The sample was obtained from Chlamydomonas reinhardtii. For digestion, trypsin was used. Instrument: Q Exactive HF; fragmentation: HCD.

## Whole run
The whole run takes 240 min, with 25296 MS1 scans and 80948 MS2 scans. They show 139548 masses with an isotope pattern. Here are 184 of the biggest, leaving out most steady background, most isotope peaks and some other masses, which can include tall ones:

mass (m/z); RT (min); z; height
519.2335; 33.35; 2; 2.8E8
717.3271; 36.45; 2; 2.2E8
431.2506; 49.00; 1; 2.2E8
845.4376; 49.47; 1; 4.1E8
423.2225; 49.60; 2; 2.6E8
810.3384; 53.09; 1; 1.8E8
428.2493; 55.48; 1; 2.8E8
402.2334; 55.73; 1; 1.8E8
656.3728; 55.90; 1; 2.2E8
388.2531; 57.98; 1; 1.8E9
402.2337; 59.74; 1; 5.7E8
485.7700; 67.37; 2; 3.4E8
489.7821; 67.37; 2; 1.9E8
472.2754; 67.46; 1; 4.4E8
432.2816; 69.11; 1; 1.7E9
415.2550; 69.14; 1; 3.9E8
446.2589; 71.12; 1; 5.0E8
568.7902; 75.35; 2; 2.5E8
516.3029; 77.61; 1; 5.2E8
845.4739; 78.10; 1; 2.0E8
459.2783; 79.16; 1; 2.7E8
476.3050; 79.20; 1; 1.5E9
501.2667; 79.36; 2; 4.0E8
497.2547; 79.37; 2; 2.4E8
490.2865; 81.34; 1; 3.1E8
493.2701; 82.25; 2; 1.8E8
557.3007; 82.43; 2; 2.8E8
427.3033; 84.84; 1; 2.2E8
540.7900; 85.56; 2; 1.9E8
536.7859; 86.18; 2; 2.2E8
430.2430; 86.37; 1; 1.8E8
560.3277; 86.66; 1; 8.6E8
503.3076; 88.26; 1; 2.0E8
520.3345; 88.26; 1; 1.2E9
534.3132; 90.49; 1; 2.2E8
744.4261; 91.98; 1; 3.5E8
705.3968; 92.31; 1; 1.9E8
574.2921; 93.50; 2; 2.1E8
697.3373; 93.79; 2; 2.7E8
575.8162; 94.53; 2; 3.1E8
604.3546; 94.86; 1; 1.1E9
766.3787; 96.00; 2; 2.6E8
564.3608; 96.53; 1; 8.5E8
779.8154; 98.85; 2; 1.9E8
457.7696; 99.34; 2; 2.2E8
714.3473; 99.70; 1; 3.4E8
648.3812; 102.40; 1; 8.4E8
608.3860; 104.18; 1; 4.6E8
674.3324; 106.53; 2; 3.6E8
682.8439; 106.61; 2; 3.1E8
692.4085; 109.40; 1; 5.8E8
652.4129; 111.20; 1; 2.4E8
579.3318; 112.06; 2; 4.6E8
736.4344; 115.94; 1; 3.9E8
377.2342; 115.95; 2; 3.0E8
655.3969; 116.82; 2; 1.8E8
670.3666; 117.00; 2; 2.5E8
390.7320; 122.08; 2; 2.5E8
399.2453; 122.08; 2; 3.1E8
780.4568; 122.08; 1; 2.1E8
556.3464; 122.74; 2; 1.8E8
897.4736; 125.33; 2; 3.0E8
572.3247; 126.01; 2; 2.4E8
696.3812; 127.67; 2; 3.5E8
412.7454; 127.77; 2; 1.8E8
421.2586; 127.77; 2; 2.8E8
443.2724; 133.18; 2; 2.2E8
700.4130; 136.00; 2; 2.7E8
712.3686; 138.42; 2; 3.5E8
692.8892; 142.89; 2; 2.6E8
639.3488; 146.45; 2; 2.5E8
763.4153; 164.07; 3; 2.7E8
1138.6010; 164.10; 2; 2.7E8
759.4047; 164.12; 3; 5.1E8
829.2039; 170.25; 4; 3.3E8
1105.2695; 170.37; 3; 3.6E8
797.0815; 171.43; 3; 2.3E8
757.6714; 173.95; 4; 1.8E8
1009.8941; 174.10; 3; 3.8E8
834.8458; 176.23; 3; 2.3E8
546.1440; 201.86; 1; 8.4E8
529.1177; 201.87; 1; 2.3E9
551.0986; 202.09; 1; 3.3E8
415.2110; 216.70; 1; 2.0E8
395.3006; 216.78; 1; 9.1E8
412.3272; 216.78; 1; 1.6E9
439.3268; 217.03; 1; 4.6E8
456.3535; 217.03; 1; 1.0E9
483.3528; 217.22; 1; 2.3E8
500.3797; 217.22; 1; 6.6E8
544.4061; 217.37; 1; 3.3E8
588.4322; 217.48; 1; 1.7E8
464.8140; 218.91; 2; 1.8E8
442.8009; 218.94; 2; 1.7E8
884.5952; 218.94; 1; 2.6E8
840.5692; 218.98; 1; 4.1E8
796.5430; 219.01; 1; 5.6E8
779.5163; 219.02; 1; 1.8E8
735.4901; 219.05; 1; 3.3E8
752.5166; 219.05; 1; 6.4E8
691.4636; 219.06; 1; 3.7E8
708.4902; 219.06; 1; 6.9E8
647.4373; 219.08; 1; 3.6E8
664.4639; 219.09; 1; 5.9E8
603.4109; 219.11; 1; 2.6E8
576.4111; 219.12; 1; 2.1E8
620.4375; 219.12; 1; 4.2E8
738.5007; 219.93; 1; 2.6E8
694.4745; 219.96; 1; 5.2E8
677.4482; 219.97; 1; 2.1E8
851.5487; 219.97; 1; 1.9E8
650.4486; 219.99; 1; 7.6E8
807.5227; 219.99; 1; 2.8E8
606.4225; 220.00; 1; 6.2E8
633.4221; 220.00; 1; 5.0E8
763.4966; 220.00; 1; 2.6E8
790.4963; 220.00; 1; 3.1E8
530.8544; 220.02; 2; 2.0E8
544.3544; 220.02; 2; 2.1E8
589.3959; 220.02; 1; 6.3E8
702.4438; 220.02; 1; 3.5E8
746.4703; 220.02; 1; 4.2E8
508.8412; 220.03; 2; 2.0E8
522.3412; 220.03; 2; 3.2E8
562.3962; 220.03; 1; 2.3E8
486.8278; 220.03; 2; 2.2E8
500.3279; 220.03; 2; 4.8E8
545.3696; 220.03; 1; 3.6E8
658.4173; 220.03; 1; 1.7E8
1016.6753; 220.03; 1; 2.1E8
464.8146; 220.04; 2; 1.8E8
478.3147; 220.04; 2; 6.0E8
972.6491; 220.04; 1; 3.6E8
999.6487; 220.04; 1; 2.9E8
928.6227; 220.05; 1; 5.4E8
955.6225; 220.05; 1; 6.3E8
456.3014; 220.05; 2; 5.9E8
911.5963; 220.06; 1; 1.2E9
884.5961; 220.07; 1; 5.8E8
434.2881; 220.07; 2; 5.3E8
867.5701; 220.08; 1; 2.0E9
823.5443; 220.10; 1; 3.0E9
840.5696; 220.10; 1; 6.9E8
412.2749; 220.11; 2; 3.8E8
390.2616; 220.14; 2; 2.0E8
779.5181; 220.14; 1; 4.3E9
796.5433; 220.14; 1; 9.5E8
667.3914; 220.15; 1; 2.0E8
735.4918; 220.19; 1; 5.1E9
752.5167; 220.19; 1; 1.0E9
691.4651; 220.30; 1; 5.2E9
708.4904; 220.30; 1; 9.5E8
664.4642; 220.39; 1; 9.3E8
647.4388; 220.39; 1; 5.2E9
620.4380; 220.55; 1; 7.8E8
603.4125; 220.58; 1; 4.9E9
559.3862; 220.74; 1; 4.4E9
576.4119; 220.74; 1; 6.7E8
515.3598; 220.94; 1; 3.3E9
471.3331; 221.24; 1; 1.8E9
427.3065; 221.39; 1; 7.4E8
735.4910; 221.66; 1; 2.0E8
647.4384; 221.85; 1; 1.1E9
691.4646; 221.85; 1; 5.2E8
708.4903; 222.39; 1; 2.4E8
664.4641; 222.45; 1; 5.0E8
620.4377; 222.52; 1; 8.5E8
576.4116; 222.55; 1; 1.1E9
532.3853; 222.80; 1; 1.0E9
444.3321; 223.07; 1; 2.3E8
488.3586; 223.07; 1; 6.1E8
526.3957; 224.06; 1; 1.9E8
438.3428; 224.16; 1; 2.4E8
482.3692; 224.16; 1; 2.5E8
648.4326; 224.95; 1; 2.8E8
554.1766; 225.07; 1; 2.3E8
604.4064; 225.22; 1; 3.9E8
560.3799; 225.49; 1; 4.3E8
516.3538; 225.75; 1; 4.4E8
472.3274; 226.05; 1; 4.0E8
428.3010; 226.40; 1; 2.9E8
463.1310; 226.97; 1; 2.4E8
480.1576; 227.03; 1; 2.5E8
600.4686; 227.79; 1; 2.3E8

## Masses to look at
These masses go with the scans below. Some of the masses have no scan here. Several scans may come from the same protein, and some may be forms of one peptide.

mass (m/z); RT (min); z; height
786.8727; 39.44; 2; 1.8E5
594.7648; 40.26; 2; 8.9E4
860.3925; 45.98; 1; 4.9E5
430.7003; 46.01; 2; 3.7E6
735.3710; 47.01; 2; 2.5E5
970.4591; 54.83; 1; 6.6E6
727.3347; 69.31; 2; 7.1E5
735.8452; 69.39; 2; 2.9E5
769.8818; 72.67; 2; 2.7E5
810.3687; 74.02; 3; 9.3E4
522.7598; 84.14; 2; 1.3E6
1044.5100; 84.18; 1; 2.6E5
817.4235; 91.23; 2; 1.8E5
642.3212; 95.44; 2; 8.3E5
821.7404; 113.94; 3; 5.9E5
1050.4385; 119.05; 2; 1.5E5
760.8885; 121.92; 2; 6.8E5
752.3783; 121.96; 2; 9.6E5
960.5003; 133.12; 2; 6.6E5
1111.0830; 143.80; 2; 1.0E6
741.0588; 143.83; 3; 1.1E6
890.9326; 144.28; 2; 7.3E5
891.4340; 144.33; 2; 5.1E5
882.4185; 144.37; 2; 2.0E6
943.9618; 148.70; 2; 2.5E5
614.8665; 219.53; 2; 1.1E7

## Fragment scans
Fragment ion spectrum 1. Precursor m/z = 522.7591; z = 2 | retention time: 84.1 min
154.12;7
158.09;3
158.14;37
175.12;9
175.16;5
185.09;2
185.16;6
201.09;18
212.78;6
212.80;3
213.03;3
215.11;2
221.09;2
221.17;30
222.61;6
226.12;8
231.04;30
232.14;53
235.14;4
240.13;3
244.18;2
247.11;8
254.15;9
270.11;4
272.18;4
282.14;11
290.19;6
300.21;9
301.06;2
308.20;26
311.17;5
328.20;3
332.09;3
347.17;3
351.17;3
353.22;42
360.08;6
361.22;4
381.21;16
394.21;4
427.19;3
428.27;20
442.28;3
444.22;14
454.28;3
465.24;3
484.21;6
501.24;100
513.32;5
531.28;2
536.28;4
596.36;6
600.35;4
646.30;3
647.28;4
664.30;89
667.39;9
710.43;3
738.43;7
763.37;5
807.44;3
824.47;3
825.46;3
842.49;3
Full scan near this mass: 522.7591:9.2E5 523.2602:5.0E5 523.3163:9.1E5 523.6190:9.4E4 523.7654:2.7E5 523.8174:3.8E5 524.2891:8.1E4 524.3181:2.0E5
Labelled peaks: y1 +R 175.12, y2 +G 232.14, y3 +D 347.17, y4 +P 444.22, y5 +G 501.24, y6 +Y 664.30, y7 +V 763.37, b3 +[Gln->pyro-Glu]-QGL 282.14, b4 +V 381.21, y1-NH3 158.09, y2-NH3 215.11, y4-NH3 427.19, y5-NH3 484.21, y6-NH3 647.28, a3 254.15, a4 353.22, internal YG 221.09, internal GPD 270.11
Best hit: [Gln->pyro-Glu]-QGLVYGPDGR
Est. probability: 99%
Source protein: Aldehyde dehydrogenase domain-containing protein (CHLRE_12g501050v5, A0A2K3D385)

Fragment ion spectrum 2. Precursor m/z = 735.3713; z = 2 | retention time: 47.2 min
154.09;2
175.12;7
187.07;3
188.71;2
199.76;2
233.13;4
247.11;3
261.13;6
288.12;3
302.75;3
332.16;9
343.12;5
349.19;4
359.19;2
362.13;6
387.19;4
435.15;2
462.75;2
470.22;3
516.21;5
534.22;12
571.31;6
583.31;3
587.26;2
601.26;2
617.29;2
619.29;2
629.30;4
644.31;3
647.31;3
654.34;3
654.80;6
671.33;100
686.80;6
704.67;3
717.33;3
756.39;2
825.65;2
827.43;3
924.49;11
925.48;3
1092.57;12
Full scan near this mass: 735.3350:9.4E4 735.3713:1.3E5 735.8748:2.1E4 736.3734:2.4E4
Labelled peaks: none
Best hit: no reliable match

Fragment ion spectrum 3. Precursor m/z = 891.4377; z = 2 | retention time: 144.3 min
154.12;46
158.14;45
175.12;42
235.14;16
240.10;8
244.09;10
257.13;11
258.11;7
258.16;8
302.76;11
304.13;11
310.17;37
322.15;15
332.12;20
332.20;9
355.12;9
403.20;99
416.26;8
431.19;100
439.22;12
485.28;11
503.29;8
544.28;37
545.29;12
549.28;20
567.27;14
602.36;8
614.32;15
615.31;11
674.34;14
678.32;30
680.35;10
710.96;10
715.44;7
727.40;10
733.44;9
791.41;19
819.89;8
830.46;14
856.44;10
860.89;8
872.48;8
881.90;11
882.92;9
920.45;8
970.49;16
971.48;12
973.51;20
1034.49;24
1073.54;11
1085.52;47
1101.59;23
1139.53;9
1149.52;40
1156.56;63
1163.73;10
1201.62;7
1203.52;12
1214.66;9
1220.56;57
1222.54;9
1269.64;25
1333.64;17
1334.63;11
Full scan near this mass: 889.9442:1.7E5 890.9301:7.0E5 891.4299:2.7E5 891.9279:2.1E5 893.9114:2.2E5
Labelled peaks: y1 +R 175.12, y2 +M[Oxidation] 322.15, y4 +NL 549.28, y5 +E 678.32, y6 +I 791.41, y7 +E 920.45, y8 +N 1034.49, y9 +D 1149.52, y10 +A 1220.56, y11 +L 1333.64, y2-CH4SO 258.16, y8-CH4SO 970.49, y10-CH4SO 1156.56, y10-NH3 1203.52, y11-CH4SO 1269.64, b3-NH3 332.12, b4-NH3 431.19, b5-NH3 544.28, b6-H2O 614.32, b6-NH3 615.31, b10-H2O 1085.52, internal NE 244.09
Best hit: QGYVLADNEIENLM[Oxidation]R as its M+1 isotope
Est. probability: 95%
Source protein: Uncharacterized protein (CHLRE_08g382800v5, A0A2K3DI58)

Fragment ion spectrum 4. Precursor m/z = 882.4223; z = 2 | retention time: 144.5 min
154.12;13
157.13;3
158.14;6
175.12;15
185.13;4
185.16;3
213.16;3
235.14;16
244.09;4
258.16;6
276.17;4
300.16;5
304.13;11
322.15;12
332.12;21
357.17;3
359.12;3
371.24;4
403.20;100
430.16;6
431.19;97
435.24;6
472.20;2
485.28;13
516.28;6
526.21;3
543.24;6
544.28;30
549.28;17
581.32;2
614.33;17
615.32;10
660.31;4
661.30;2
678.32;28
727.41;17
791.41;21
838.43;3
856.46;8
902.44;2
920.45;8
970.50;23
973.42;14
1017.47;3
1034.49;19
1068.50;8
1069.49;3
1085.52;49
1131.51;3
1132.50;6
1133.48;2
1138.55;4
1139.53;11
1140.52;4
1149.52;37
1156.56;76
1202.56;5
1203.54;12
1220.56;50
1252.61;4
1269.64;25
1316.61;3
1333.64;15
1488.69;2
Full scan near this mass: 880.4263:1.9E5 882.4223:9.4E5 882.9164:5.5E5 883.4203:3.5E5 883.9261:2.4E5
Labelled peaks: y1 +R 175.12, y2 +M[Oxidation] 322.15, y3 +L 435.24, y4 +N 549.28, y5 +E 678.32, y6 +I 791.41, y7 +E 920.45, y8 +N 1034.49, y9 +D 1149.52, y10 +A 1220.56, y11 +L 1333.64, b3 +[Gln->pyro-Glu]-QGY 332.12, b4 +V 431.19, b5 +L 544.28, b6 +A 615.32, b9 +DNE 973.42, y2-CH4SO 258.16, y3-CH4SO 371.24, y4-CH4SO 485.28, y5-CH4SO 614.33, y5-H2O 660.31, y6-CH4SO 727.41, y7-CH4SO 856.46, y7-H2O 902.44, y8-CH4SO 970.50, y8-NH3 1017.47, y9-CH4SO 1085.52, y9-H2O 1131.51, y9-NH3 1132.50, y10-CH4SO 1156.56, y10-NH3 1203.54, y11-CH4SO 1269.64, y11-NH3 1316.61, b10-H2O 1068.50, b10-NH3 1069.49, a3 304.13, a4 403.20, a5 516.28, internal LA-CO 157.13, internal LA 185.13, internal VL-CO 185.16, internal VL 213.16, internal NE 244.09, internal LAD 300.16, internal NEI 357.17, internal DNE 359.12, internal ADNE 430.16
Best hit: [Gln->pyro-Glu]-QGYVLADNEIENLM[Oxidation]R
Est. probability: 99%
Source protein: Uncharacterized protein (CHLRE_08g382800v5, A0A2K3DI58)

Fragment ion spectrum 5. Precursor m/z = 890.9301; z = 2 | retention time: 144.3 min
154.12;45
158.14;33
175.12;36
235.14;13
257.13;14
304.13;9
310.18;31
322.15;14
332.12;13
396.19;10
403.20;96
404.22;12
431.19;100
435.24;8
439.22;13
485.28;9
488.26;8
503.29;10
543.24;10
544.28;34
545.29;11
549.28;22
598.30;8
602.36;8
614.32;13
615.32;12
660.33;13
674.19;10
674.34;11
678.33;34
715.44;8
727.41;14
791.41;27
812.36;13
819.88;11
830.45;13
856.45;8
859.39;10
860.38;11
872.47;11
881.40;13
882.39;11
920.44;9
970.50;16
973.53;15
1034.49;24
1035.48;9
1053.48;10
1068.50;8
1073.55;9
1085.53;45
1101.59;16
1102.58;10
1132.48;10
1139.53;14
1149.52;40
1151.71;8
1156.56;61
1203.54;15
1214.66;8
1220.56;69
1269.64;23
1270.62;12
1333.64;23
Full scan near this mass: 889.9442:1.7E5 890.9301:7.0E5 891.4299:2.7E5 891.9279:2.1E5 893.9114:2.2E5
Compared with scan 4, the neutral mass is about 17.02 Da heavier. The peaks in common include scan 4's y3, y4, y5, y6, y8, y9, y10 and y11.
Labelled peaks: y1 +R 175.12, y2 +M[Oxidation] 322.15, y3 +L 435.24, y4 +N 549.28, y5 +E 678.33, y6 +I 791.41, y8 +NE 1034.49, y9 +D 1149.52, y10 +A 1220.56, y11 +L 1333.64, y4-CH4SO 485.28, y6-CH4SO 727.41, y7-CH4SO 856.45, y8-CH4SO 970.50, y9-NH3 1132.48, y10-CH4SO 1156.56, y10-NH3 1203.54, y11-CH4SO 1269.64, b3-NH3 332.12, b4-NH3 431.19, b5-NH3 544.28, b6-NH3 615.32, b10-H2O 1085.53
Best hit: QGYVLADNEIENLM[Oxidation]R
Est. probability: 99%
Source protein: Uncharacterized protein (CHLRE_08g382800v5, A0A2K3DI58)

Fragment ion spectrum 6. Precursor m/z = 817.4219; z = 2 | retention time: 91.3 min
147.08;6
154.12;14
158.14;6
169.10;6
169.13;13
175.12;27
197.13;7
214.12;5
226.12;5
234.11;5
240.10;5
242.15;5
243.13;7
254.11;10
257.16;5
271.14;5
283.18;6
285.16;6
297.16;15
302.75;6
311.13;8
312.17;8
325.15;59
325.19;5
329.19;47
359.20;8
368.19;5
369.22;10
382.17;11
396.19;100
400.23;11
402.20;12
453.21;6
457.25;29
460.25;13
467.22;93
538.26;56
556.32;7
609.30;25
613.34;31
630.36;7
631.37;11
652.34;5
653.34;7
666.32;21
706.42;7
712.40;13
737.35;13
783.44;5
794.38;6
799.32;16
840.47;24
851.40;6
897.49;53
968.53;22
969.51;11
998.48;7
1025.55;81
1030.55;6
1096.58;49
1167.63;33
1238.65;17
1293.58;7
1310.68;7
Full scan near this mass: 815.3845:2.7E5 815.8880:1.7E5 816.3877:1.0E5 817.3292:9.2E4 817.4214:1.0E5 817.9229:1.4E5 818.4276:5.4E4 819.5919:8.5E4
Labelled peaks: y1 +R 175.12, y3 +PG 329.19, y4 +A 400.23, y5 +G 457.25, y6 +V 556.32, y7 +G 613.34, y8 +V 712.40, y9 +A 783.44, y10 +G 840.47, y11 +G 897.49, y12 +A 968.53, y13 +G 1025.55, y14 +A 1096.58, y15 +A 1167.63, y16 +A 1238.65, b3 +[Gln->pyro-Glu]-QAA 254.11, b4 +A 325.15, b5 +A 396.19, b6 +A 467.22, b7 +A 538.26, b8 +A 609.30, b9 +G 666.32, b10 +A 737.35, b11 +G 794.38, b12 +G 851.40, y3-NH3 312.17, a3 226.12, a4 297.16, a5 368.19, internal AP 169.10, internal AAA 214.12, internal AAAA 285.16
Best hit: [Gln->pyro-Glu]-QAAAAAAAGAGGAVGVGAPGR
Est. probability: 99%
Source protein: RING-type domain-containing protein (CHLRE_01g046237v5, A0A2K3E7U1)

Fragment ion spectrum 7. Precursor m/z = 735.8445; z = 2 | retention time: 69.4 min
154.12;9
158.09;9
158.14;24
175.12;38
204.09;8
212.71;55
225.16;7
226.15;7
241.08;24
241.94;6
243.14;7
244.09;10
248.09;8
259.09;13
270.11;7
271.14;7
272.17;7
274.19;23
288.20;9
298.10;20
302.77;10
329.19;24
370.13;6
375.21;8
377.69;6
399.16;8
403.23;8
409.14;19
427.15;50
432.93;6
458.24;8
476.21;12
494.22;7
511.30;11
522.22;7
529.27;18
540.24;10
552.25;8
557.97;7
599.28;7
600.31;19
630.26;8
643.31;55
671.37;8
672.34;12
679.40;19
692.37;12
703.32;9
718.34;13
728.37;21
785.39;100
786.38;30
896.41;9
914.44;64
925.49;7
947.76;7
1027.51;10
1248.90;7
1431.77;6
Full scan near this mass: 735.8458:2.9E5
Labelled peaks: y1 +R 175.12, y2 +P 272.17, y3 +G 329.19, y4 +E 458.24, y5 +A 529.27, y6 +A 600.31, y8 +GA 728.37, y9 +G 785.39, y10 +E 914.44, y11 +L 1027.51, y13 2+ +EE 643.31, y10-H2O 896.41, b3-NH3 298.10, b4-NH3 427.15, b5-NH3 540.24, a2 158.09, internal EE-H2O 241.08, internal EL 243.14, internal EGG 244.09, internal EE 259.09, internal GAAA 271.14
Best hit: QGEELEGGAAAEGPR
Est. probability: 99%
Source protein: Fumarylacetoacetase (CHLRE_17g732802v5, A0A2K3CR34)

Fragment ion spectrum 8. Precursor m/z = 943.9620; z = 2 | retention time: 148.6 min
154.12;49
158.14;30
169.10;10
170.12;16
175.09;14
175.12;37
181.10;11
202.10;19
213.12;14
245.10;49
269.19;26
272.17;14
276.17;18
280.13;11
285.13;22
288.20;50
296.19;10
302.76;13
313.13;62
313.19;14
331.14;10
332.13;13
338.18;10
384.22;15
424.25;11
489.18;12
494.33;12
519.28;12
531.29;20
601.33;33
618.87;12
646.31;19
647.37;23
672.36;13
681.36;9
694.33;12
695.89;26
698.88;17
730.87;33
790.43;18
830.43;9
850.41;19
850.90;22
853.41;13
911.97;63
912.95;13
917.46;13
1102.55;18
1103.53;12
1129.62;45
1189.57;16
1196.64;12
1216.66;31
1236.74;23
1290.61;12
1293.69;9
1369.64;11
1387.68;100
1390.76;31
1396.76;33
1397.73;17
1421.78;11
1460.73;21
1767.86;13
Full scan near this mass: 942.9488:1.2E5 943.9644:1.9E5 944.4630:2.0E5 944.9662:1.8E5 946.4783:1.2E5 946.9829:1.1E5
Labelled peaks: y1 +R 175.12, y5 519.28, y8 +SLA 790.43, y11 +PLE 1129.62, y12 +S 1216.66, y14 +PM[Oxidation] 1460.73, y14 2+ 730.87, b3 +[Gln->pyro-Glu]-QAP 280.13, y14-CH4SO 2+ 698.88
Best hit: [Gln->pyro-Glu]-QAPM[Oxidation]PM[Oxidation]SPLESLASSAVR
Est. probability: 90%
Source protein: Pyruvate kinase (CHLRE_12g533550v5, A8IVR6)

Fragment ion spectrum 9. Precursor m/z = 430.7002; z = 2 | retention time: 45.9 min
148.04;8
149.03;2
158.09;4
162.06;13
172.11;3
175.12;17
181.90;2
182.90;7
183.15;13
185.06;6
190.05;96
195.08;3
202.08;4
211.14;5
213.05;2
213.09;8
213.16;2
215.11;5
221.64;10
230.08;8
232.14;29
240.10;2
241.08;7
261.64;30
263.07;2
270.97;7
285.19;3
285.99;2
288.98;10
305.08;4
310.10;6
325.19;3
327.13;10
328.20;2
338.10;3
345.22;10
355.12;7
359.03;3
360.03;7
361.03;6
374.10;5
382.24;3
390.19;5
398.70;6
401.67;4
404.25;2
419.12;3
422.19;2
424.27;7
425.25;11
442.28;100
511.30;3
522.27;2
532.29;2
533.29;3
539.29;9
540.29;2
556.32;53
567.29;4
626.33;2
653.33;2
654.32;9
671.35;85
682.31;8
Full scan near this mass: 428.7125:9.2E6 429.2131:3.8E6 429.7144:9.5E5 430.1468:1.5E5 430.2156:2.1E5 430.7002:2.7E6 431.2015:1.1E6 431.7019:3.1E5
Labelled peaks: y1 +R 175.12, y2 +G 232.14, y3 +I 345.22, y4 +P 442.28, y4 2+ 221.64, y5 +N 556.32, y6 +D 671.35, b1 +[Acetyl]-M[Oxidation] 190.05, b2 +D 305.08, b3 +N 419.12, y1-NH3 158.09, y2-NH3 215.11, y3-NH3 328.20, y4-H2O 424.27, y4-NH3 425.25, y5-NH3 539.29, y6-NH3 654.32, b2-CH4SO 241.08, b3-CH4SO 355.12, a1 162.06, precursor-CH4SO 2+ 398.70, precursor-NH3 2+ 422.19, internal PI-CO 183.15, internal DN-CO 202.08, internal PI 211.14, internal DN 230.08, internal NPI 325.19, internal DNP 327.13
Best hit: [Acetyl]-M[Oxidation]DNPIGR
Est. probability: 99%
Source protein: Uncharacterized protein (CHLRE_12g518851v5, A0A2K3D3Y5)

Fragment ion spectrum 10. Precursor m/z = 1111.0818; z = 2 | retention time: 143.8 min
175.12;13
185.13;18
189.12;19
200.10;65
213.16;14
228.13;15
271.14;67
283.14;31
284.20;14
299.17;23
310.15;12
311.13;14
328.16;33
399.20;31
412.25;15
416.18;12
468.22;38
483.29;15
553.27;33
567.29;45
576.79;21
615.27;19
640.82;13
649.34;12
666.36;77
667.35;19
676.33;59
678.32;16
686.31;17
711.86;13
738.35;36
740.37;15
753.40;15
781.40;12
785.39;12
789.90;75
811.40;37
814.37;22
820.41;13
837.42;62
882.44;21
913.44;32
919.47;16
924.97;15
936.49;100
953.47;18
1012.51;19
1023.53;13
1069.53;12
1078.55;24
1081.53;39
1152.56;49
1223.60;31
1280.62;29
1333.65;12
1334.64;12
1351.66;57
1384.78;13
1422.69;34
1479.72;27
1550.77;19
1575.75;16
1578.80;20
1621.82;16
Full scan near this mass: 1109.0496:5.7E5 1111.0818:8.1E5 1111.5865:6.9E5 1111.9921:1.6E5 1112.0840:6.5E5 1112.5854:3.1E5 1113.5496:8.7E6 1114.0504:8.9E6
Labelled peaks: y2 +AV 189.12, b3 +AAQ 271.14, b6 +PGQ 553.27, b8 +GQ 738.35, b9 +V 837.42, b10 +V 936.49, b11 +S 1023.53, b12 +E 1152.56, b13 +A 1223.60, b14 +Q 1351.66, b15 +A 1422.69, b10-NH3 919.47, b14-H2O 1333.65, b14-NH3 1334.64, internal QPG 283.14, internal VLA 284.20, internal AQV 299.17, internal QAQ 328.16, internal AQAQ 399.20, internal AQVL 412.25, internal SEAQ 416.18, internal PGQGQ 468.22, internal PGQGQV 567.29
Best hit: AAQPGQGQVVSEAQAQAQVLAAV
Est. probability: 98%
Source protein: Uncharacterized protein (CHLRE_11g467633v5, A0A2K3D7I6)

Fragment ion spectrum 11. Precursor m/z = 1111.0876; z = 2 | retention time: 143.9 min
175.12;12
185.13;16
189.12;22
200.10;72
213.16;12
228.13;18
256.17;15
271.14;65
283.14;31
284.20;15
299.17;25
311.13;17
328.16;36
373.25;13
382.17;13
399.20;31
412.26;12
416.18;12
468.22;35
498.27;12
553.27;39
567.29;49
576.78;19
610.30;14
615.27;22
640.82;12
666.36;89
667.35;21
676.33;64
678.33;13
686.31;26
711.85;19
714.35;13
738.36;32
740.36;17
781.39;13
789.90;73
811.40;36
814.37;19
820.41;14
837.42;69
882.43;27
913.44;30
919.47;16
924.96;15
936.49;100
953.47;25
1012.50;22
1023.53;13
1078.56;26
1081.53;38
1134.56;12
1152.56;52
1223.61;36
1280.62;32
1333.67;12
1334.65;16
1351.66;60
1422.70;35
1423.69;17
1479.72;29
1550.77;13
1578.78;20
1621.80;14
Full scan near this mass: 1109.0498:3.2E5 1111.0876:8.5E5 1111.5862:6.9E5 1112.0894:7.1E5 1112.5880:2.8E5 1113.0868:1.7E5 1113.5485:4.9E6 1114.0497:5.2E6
Same precursor as scan 10 and at about the same time. Shared peaks include that scan's b9, b10, b11, b12, b13, b14, b15 and y2.
Labelled peaks: y2 +AV 189.12, y4 +LA 373.25, b3 +AAQ 271.14, b6 +PGQ 553.27, b7 +G 610.30, b8 +Q 738.36, b9 +V 837.42, b10 +V 936.49, b11 +S 1023.53, b12 +E 1152.56, b13 +A 1223.61, b14 +Q 1351.66, b15 +A 1422.70, b16 +Q 1550.77, b17 +A 1621.80, b9-NH3 820.41, b10-NH3 919.47, b12-H2O 1134.56, b14-H2O 1333.67, b14-NH3 1334.65, internal LAA 256.17, internal QPG 283.14, internal VLA 284.20, internal AQV 299.17, internal QAQ 328.16, internal AQAQ 399.20, internal AQVL 412.26, internal SEAQ 416.18, internal PGQGQ 468.22, internal PGQGQV 567.29
Best hit: AAQPGQGQVVSEAQAQAQVLAAV
Est. probability: 98%
Source protein: Uncharacterized protein (CHLRE_11g467633v5, A0A2K3D7I6)

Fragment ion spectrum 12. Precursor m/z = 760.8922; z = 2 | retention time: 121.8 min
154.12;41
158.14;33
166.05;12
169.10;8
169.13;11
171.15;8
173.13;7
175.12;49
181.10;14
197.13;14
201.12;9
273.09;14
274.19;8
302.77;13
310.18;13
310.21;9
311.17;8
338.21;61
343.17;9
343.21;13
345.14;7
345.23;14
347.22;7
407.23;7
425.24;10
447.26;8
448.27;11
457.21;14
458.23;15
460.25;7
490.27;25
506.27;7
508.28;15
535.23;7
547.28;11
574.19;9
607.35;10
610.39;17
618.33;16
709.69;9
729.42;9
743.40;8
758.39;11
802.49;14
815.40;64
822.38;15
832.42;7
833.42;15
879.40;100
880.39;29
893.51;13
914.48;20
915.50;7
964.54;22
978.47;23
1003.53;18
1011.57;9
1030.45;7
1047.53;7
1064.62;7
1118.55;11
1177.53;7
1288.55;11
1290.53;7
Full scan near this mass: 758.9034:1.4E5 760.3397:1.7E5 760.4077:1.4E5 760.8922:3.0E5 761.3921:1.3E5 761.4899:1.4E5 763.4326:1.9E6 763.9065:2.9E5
Labelled peaks: y1 +R 175.12, y2 +V 274.19, y3 +A 345.23, y4 +D 460.25, y5 +S 547.28, y6 +A 618.33, y8 +GM[Oxidation] 822.38, y9 +G 879.40, y10 +V 978.47, y8-CH4SO 758.39, y9-CH4SO 815.40, y10-CH4SO 914.48, b3-NH3 338.21, b4-NH3 425.24, internal ASDA 345.14
Best hit: QLLSTVGGM[Oxidation]ASDAVR
Est. probability: 99%
Source protein: DUF7906 domain-containing protein (CHLRE_10g463300v5, A0A2K3DC25)

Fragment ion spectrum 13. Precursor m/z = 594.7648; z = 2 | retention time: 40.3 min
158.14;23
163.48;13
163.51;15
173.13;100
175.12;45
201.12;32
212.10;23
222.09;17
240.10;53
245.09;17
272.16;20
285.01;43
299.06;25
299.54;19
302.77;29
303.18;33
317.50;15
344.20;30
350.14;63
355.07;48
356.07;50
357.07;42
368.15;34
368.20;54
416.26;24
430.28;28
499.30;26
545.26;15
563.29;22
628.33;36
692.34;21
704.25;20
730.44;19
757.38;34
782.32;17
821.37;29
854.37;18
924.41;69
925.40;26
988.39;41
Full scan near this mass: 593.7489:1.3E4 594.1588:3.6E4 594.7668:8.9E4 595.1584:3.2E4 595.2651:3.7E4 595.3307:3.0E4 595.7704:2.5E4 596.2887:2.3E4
Labelled peaks: y1 +R 175.12, y2 +Q 303.18, y3 +L 416.26, y4 +M[Oxidation] 563.29, y5 +E 692.34, y6 +E 821.37, b2 +[Gln->pyro-Glu]-QQ 240.10, b3 +Q 368.15, y4-CH4SO 499.30, y5-CH4SO 628.33, y6-CH4SO 757.38, b2-H2O 222.09, b3-H2O 350.14, a2 212.10
Best hit: [Gln->pyro-Glu]-QQQEEM[Oxidation]LQR
Est. probability: 95%
Source protein: Uncharacterized protein (CHLRE_06g300850v5, A0A2K3DQZ4)

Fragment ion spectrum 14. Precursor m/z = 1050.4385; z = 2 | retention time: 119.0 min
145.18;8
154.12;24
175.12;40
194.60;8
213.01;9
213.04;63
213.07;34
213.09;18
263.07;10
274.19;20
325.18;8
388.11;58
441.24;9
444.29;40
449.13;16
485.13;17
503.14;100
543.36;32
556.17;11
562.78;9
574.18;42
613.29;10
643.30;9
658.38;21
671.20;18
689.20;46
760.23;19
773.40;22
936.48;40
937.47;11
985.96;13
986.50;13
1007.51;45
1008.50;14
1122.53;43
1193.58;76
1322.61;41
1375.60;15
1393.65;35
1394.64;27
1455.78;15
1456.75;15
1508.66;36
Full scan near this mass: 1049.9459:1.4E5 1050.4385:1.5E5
Labelled peaks: y1 +R 175.12, y2 +V 274.19, y4 +GL 444.29, y5 +V 543.36, y6 +D 658.38, y7 +D 773.40, y8 +Y 936.48, y9 +A 1007.51, y10 +D 1122.53, y11 +A 1193.58, y12 +E 1322.61, y13 +A 1393.65, b3-H2O 388.11, b4-H2O 503.14, b5-H2O 574.18, b6-H2O 689.20, b7-H2O 760.23, internal M[Oxidation]D 263.07, internal M[Oxidation]DAD 449.13
Best hit: Q[Deamidated]EM[Oxidation]DADAEADAYDDVGLVR
Est. probability: 70%
Also possible: QEM[Oxidation]DADAEADAYDDVGLVR as its M+1 isotope, probability 20%
A deamidated peptide is hard to tell from a heavier isotope of the unmodified one.
Source protein: Uncharacterized protein (CHLRE_07g315400v5, A8I699)

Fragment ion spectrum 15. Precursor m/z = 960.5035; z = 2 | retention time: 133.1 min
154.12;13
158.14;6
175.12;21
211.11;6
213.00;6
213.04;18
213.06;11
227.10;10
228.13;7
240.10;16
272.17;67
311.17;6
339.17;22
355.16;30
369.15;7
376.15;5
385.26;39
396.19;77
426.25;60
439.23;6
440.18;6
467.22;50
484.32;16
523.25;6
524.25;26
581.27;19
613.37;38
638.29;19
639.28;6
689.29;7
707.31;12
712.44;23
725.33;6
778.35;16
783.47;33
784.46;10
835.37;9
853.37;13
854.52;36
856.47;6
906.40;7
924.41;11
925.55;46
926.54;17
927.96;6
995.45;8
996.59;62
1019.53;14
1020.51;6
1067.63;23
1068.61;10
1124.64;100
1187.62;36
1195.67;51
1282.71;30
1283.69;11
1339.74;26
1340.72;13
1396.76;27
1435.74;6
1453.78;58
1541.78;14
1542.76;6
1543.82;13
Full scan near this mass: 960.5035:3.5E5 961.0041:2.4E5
Labelled peaks: y1 +R 175.12, y2 +P 272.17, y3 +L 385.26, y4 +V 484.32, y5 +E 613.37, y6 +V 712.44, y7 +A 783.47, y8 +A 854.52, y9 +A 925.55, y10 +A 996.59, y11 +A 1067.63, y12 +G 1124.64, y13 +A 1195.67, y14 +S 1282.71, y15 +G 1339.74, y16 +G 1396.76, y17 +G 1453.78, b2 +[Gln->pyro-Glu]-QQ 240.10, b3 +V 339.17, b4 +G 396.19, b5 +A 467.22, b6 +G 524.25, b7 +G 581.27, b8 +G 638.29, b9 +S 725.33, b11 +AG 853.37, b12 +A 924.41, b13 +A 995.45, y17-H2O 1435.74, b9-H2O 707.31, b10-H2O 778.35, b11-H2O 835.37, b12-H2O 906.40, a3 311.17, a5 439.23, internal QV 228.13
Best hit: [Gln->pyro-Glu]-QQVGAGGGSAGAAAAAVEVLPR
Est. probability: 99%
Source protein: Disease resistance R13L4/SHOC-2-like LRR domain-containing protein (CHLRE_06g311750v5, A0A2K3DRQ9)

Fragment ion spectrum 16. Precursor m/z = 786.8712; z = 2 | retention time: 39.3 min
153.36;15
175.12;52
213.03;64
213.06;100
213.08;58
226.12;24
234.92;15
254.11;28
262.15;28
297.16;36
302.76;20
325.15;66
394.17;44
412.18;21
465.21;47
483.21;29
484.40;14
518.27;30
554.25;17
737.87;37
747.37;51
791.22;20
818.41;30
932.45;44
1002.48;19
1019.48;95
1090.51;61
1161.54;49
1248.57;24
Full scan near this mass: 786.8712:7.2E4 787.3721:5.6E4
Labelled peaks: y1 +R 175.12, y2 +S 262.15, y4 +QQ 518.27, y6 +TQ 747.37, y7 +A 818.41, y8 +N 932.45, y9 +S 1019.48, y10 +A 1090.51, y11 +A 1161.54, y12 +S 1248.57, b3 +[Gln->pyro-Glu]-QAA 254.11, b4 +A 325.15, b5 +S 412.18, b6 +A 483.21, b7 +A 554.25, b5-H2O 394.17, b6-H2O 465.21, a3 226.12, a4 297.16
Best hit: [Gln->pyro-Glu]-QAAASAASNATQQQSR
Est. probability: 99%
Source protein: RING-type domain-containing protein (CHLRE_01g046237v5, A0A2K3E7U1)

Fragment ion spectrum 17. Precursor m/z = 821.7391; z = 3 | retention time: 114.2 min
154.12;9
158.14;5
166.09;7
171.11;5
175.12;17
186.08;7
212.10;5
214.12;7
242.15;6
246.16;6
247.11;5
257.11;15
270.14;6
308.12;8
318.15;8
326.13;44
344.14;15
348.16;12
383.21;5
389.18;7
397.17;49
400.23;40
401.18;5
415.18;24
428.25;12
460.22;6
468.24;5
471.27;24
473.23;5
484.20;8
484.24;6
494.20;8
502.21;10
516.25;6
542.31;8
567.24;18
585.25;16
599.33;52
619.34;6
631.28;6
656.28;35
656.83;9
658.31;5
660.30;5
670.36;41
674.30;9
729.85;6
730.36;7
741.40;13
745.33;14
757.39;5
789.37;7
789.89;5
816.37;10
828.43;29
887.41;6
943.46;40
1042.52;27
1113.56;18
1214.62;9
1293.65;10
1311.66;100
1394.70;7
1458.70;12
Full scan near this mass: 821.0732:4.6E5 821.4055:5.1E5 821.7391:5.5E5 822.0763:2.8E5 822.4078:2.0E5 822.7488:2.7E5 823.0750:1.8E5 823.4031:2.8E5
Labelled peaks: y1 +R 175.12, b9 757.39, b12 +TSP 1042.52, b13 +A 1113.56, b18 1458.70
Best hit: AQSAAGTAVTSPASGGSGLAESLAWGR as its M+3 isotope
Est. probability: 45%
Source protein: Uncharacterized protein (CHLRE_01g017150v5, A0A2K3E5X5), if the peptide is right

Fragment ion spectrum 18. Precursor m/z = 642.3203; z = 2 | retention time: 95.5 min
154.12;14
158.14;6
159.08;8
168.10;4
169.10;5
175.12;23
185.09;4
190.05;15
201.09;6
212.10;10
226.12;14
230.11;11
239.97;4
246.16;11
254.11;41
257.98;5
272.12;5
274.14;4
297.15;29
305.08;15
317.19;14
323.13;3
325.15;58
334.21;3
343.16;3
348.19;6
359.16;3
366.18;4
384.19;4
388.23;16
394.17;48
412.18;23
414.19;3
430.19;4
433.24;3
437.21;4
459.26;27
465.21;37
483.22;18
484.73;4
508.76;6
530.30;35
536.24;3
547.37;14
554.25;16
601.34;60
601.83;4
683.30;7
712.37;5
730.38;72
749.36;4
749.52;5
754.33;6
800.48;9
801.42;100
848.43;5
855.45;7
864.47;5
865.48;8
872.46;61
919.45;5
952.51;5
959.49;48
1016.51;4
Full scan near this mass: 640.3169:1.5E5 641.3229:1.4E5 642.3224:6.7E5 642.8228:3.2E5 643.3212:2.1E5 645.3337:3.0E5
Labelled peaks: y1 +R 175.12, y2 +A 246.16, y3 +A 317.19, y4 +A 388.23, y5 +A 459.26, y6 +A 530.30, y7 +A 601.34, y8 +E 730.38, y9 +A 801.42, y10 +A 872.46, y11 +S 959.49, b3 +[Gln->pyro-Glu]-QAA 254.11, b4 +A 325.15, b5 +S 412.18, b6 +A 483.22, b7 +A 554.25, b8 +E 683.30, b9 +A 754.33, y8-H2O 712.37, b5-H2O 394.17, b6-H2O 465.21, b7-H2O 536.24, a3 226.12, a4 297.15, a5 384.19, internal AS 159.08, internal AE 201.09, internal AAS-H2O 212.10, internal AAS 230.11, internal AAE 272.12, internal AAEA 343.16, internal SAAE 359.16
Best hit: [Gln->pyro-Glu]-QAAASAAEAAAAAAR
Est. probability: 99%
Source protein: J domain-containing protein (CHLRE_01g009450v5, A0A2K3E5B3)

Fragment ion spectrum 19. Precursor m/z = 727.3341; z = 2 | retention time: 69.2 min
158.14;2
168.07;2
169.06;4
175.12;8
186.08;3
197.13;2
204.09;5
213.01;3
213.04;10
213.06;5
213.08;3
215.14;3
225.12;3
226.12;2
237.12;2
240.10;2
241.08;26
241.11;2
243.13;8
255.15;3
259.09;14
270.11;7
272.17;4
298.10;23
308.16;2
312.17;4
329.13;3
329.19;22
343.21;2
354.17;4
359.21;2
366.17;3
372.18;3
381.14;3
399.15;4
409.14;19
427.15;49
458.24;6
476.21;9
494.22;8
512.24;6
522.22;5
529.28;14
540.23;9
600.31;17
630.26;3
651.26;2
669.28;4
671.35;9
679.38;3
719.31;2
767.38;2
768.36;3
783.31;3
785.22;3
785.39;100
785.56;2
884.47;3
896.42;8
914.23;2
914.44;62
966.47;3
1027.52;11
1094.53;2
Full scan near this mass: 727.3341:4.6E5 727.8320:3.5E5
Compared with scan 7, this peptide measures about 17.02 Da lighter. The peaks in common include scan 7's y2, y3, y4, y5, y6, y9, y10 and y11.
Labelled peaks: y1 +R 175.12, y2 +P 272.17, y3 +G 329.19, y4 +E 458.24, y5 +A 529.28, y6 +A 600.31, y7 +A 671.35, y9 +GG 785.39, y10 +E 914.44, y11 +L 1027.52, b2 +[Gln->pyro-Glu]-QG 169.06, b3 +E 298.10, b4 +E 427.15, b5 +L 540.23, b6 +E 669.28, b8 +GG 783.31, y2-NH3 255.15, y3-NH3 312.17, y9-H2O 767.38, y9-NH3 768.36, y10-H2O 896.42, b4-H2O 409.14, b5-H2O 522.22, b6-H2O 651.26, a3 270.11, a4 399.15, a5 512.24, internal EL-CO 215.14, internal EL-H2O 225.12, internal EE-H2O 241.08, internal EL 243.13, internal EE 259.09, internal EEL-H2O 354.17, internal EEL 372.18
Best hit: [Gln->pyro-Glu]-QGEELEGGAAAEGPR
Est. probability: 99%
Source protein: Fumarylacetoacetase (CHLRE_17g732802v5, A0A2K3CR34)

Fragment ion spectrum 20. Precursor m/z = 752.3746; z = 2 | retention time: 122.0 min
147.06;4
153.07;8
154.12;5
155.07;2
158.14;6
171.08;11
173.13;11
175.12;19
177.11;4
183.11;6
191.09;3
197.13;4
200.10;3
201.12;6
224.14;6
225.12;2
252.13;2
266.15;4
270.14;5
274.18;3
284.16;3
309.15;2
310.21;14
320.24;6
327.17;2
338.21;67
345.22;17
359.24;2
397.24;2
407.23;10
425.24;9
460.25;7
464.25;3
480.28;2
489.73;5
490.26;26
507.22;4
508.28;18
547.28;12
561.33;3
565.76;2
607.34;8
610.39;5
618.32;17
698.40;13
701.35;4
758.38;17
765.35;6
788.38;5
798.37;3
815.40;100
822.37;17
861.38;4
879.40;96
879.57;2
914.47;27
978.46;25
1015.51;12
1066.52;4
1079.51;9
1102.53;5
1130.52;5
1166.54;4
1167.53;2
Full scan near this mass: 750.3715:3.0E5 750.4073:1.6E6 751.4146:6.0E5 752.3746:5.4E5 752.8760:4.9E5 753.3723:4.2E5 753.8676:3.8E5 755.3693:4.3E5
Relative to scan 12, the neutral mass is about 17.04 Da lighter. The peaks in common include that scan's y2, y3, y4, y5, y6, y8, y9 and y10.
Labelled peaks: y1 +R 175.12, y2 +V 274.18, y3 +A 345.22, y4 +D 460.25, y5 +S 547.28, y6 +A 618.32, y7 +M[Oxidation] 765.35, y8 +G 822.37, y9 +G 879.40, y10 +V 978.46, y10 2+ 489.73, y11 +T 1079.51, y12 +S 1166.54, b2 +[Gln->pyro-Glu]-QL 225.12, b3 +L 338.21, b4 +S 425.24, y7-CH4SO 701.35, y8-CH4SO 758.38, y9-CH4SO 815.40, y9-H2O 861.38, y10-CH4SO 914.47, y11-CH4SO 1015.51, b4-H2O 407.23, b5-H2O 508.28, b6-H2O 607.34, a2 197.13, a3 310.21, a4 397.24, internal LS-CO 173.13, internal LS-H2O 183.11, internal LS 201.12
Best hit: [Gln->pyro-Glu]-QLLSTVGGM[Oxidation]ASDAVR
Est. probability: 99%
Source protein: DUF7906 domain-containing protein (CHLRE_10g463300v5, A0A2K3DC25)

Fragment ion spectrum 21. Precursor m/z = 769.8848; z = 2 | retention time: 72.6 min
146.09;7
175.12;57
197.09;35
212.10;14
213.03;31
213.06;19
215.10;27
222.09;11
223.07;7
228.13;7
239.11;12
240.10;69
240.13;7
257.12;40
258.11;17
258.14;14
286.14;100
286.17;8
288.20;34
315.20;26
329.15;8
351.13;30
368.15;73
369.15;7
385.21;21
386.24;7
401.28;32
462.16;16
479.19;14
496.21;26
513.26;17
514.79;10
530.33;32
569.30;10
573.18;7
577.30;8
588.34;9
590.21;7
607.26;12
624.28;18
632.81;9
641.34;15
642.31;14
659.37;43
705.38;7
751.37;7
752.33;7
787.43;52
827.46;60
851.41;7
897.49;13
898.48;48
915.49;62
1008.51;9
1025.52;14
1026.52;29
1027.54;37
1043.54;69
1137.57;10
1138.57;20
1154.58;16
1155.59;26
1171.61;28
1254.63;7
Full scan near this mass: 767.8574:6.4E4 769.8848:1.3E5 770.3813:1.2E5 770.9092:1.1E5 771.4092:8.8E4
Labelled peaks: y1 +R 175.12, y2 +L 288.20, y3 +L 401.28, y4 +E 530.33, y5 +E 659.37, y6 +Q 787.43, y7 +Q 915.49, y8 +Q 1043.54, y9 +Q 1171.61, b2 +[Gln->pyro-Glu]-QQ 240.10, b3 +Q 368.15, b4 +Q 496.21, b5 +Q 624.28, b6 +Q 752.33, y7-H2O 897.49, y8-NH3 1026.52, y9-NH3 1154.58, y9-H2O 2+ 577.30, y10-H2O 2+ 641.34, b2-H2O 222.09, b2-NH3 223.07, b3-NH3 351.13, b4-NH3 479.19, a2 212.10, internal QQ 257.12, internal QE 258.11, y8-NH3 isotope 1027.54
Best hit: [Gln->pyro-Glu]-QQQQQQQEELLR
Est. probability: 99%
Source protein: Uncharacterized protein (CHLRE_06g300850v5, A0A2K3DQZ4)

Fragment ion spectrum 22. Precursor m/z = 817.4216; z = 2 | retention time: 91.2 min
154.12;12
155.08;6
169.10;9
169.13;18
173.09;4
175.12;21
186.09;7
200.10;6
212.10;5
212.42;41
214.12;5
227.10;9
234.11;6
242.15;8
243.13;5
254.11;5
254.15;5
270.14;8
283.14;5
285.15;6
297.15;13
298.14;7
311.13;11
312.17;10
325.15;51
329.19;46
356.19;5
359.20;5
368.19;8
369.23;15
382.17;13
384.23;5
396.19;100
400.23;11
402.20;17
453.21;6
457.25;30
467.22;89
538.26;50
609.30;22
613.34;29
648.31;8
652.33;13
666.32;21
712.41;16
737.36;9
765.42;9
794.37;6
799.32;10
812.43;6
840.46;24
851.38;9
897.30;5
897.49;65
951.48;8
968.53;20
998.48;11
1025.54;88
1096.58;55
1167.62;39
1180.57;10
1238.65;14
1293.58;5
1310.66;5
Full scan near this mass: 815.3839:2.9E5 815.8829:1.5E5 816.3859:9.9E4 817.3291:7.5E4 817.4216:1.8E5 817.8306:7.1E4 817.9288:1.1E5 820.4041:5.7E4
Same precursor as scan 6 and at about the same time. Recurring here: scan 6's y8, y10, y11, y12, y13, y14, y15 and y16.
Labelled peaks: y1 +R 175.12, y3 +PG 329.19, y4 +A 400.23, y5 +G 457.25, y7 +GV 613.34, y8 +V 712.41, y10 +GA 840.46, y11 +G 897.49, y12 +A 968.53, y13 +G 1025.54, y14 +A 1096.58, y15 +A 1167.62, y16 +A 1238.65, b3 +[Gln->pyro-Glu]-QAA 254.11, b4 +A 325.15, b5 +A 396.19, b6 +A 467.22, b7 +A 538.26, b8 +A 609.30, b9 +G 666.32, b10 +A 737.36, b11 +G 794.37, y3-NH3 312.17, b9-H2O 648.31, a2 155.08, a4 297.15, a5 368.19, internal AP 169.10, internal GAG 186.09, internal AAG 200.10, internal AAA 214.12, internal GAPG 283.14, internal AAAA 285.15
Best hit: [Gln->pyro-Glu]-QAAAAAAAGAGGAVGVGAPGR
Est. probability: 99%
Source protein: RING-type domain-containing protein (CHLRE_01g046237v5, A0A2K3E7U1)

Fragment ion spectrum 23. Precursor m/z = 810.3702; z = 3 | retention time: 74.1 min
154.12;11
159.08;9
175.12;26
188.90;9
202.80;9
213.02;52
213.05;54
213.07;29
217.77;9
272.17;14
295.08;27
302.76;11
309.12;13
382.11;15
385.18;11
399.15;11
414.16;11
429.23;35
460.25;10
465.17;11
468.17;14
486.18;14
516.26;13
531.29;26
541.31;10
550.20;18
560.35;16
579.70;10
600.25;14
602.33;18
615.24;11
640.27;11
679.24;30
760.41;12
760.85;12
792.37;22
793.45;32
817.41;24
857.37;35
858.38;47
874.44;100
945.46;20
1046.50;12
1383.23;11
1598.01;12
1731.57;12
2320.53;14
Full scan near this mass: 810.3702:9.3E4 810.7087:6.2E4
Labelled peaks: y1 +R 175.12, y2 +P 272.17, y4 +ST 460.25, y5 +A 531.29, y6 +A 602.33, y9 +GGT 817.41, y10 +G 874.44, y11 +A 945.46, b4-H2O 414.16, b6-H2O 600.25
Best hit: ESQSSVNTDATFDTAGGGTAASTPR as its M+1 isotope
Est. probability: 85%
Source protein: Uncharacterized protein (CHLRE_12g509850v5, A0A2K3D2M4)

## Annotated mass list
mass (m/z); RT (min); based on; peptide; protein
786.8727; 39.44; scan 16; [Gln->pyro-Glu]-QAAASAASNATQQQSR; RING-type domain-containing protein (A0A2K3E7U1)
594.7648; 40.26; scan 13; [Gln->pyro-Glu]-QQQEEM[Oxidation]LQR; Uncharacterized protein (A0A2K3DQZ4)
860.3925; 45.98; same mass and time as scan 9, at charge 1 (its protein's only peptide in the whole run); [Acetyl]-M[Oxidation]DNPIGR; Uncharacterized protein (A0A2K3D3Y5) (rests on one peptide)
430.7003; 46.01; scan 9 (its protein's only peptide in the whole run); [Acetyl]-M[Oxidation]DNPIGR; Uncharacterized protein (A0A2K3D3Y5) (rests on one peptide)
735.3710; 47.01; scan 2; unknown; -
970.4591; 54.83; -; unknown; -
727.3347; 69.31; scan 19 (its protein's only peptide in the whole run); [Gln->pyro-Glu]-QGEELEGGAAAEGPR; Fumarylacetoacetase (A0A2K3CR34) (rests on one peptide)
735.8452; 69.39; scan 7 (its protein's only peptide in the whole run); QGEELEGGAAAEGPR; Fumarylacetoacetase (A0A2K3CR34) (rests on one peptide)
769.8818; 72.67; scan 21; [Gln->pyro-Glu]-QQQQQQQEELLR; Uncharacterized protein (A0A2K3DQZ4)
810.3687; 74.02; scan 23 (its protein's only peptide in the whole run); ESQSSVNTDATFDTAGGGTAASTPR as its M+1 isotope; Uncharacterized protein (A0A2K3D2M4) (rests on one peptide)
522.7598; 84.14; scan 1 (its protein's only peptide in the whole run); [Gln->pyro-Glu]-QGLVYGPDGR; Aldehyde dehydrogenase domain-containing protein (A0A2K3D385) (rests on one peptide)
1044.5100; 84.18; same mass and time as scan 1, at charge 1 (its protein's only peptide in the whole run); [Gln->pyro-Glu]-QGLVYGPDGR; Aldehyde dehydrogenase domain-containing protein (A0A2K3D385) (rests on one peptide)
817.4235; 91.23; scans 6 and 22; [Gln->pyro-Glu]-QAAAAAAAGAGGAVGVGAPGR; RING-type domain-containing protein (A0A2K3E7U1)
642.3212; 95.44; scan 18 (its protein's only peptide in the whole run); [Gln->pyro-Glu]-QAAASAAEAAAAAAR; J domain-containing protein (A0A2K3E5B3) (rests on one peptide)
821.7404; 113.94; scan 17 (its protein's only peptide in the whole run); AQSAAGTAVTSPASGGSGLAESLAWGR as its M+3 isotope (only a guess); Uncharacterized protein (A0A2K3E5X5), if the peptide is right (rests on one peptide)
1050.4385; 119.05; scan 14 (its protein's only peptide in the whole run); Q[Deamidated]EM[Oxidation]DADAEADAYDDVGLVR (uncertain); Uncharacterized protein (A8I699) (rests on one peptide)
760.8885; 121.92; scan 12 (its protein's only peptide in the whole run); QLLSTVGGM[Oxidation]ASDAVR; DUF7906 domain-containing protein (A0A2K3DC25) (rests on one peptide)
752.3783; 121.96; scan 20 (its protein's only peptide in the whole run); [Gln->pyro-Glu]-QLLSTVGGM[Oxidation]ASDAVR; DUF7906 domain-containing protein (A0A2K3DC25) (rests on one peptide)
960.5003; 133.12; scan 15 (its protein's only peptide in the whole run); [Gln->pyro-Glu]-QQVGAGGGSAGAAAAAVEVLPR; Disease resistance R13L4/SHOC-2-like LRR domain-containing protein (A0A2K3DRQ9) (rests on one peptide)
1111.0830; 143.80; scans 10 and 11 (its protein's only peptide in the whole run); AAQPGQGQVVSEAQAQAQVLAAV; Uncharacterized protein (A0A2K3D7I6) (rests on one peptide)
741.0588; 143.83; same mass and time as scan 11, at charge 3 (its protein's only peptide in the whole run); AAQPGQGQVVSEAQAQAQVLAAV; Uncharacterized protein (A0A2K3D7I6) (rests on one peptide)
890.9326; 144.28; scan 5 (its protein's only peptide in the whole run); QGYVLADNEIENLM[Oxidation]R; Uncharacterized protein (A0A2K3DI58) (rests on one peptide)
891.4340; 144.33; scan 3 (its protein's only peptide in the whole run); QGYVLADNEIENLM[Oxidation]R as its M+1 isotope; Uncharacterized protein (A0A2K3DI58) (rests on one peptide)
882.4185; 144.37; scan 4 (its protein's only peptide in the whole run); [Gln->pyro-Glu]-QGYVLADNEIENLM[Oxidation]R; Uncharacterized protein (A0A2K3DI58) (rests on one peptide)
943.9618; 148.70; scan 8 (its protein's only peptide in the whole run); [Gln->pyro-Glu]-QAPM[Oxidation]PM[Oxidation]SPLESLASSAVR; Pyruvate kinase (A8IVR6) (rests on one peptide)
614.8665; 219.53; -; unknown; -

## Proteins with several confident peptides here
- Scans 6, 16 and 22: 2 peptides of RING-type domain-containing protein (CHLRE_01g046237v5, A0A2K3E7U1). These scans cover residues 10-25 and 936-956 of its 2264 residues.
- Scans 13 and 21: 2 peptides of Uncharacterized protein (CHLRE_06g300850v5, A0A2K3DQZ4). These scans cover residues 1900-1911 and 1942-1950 of its 2094 residues.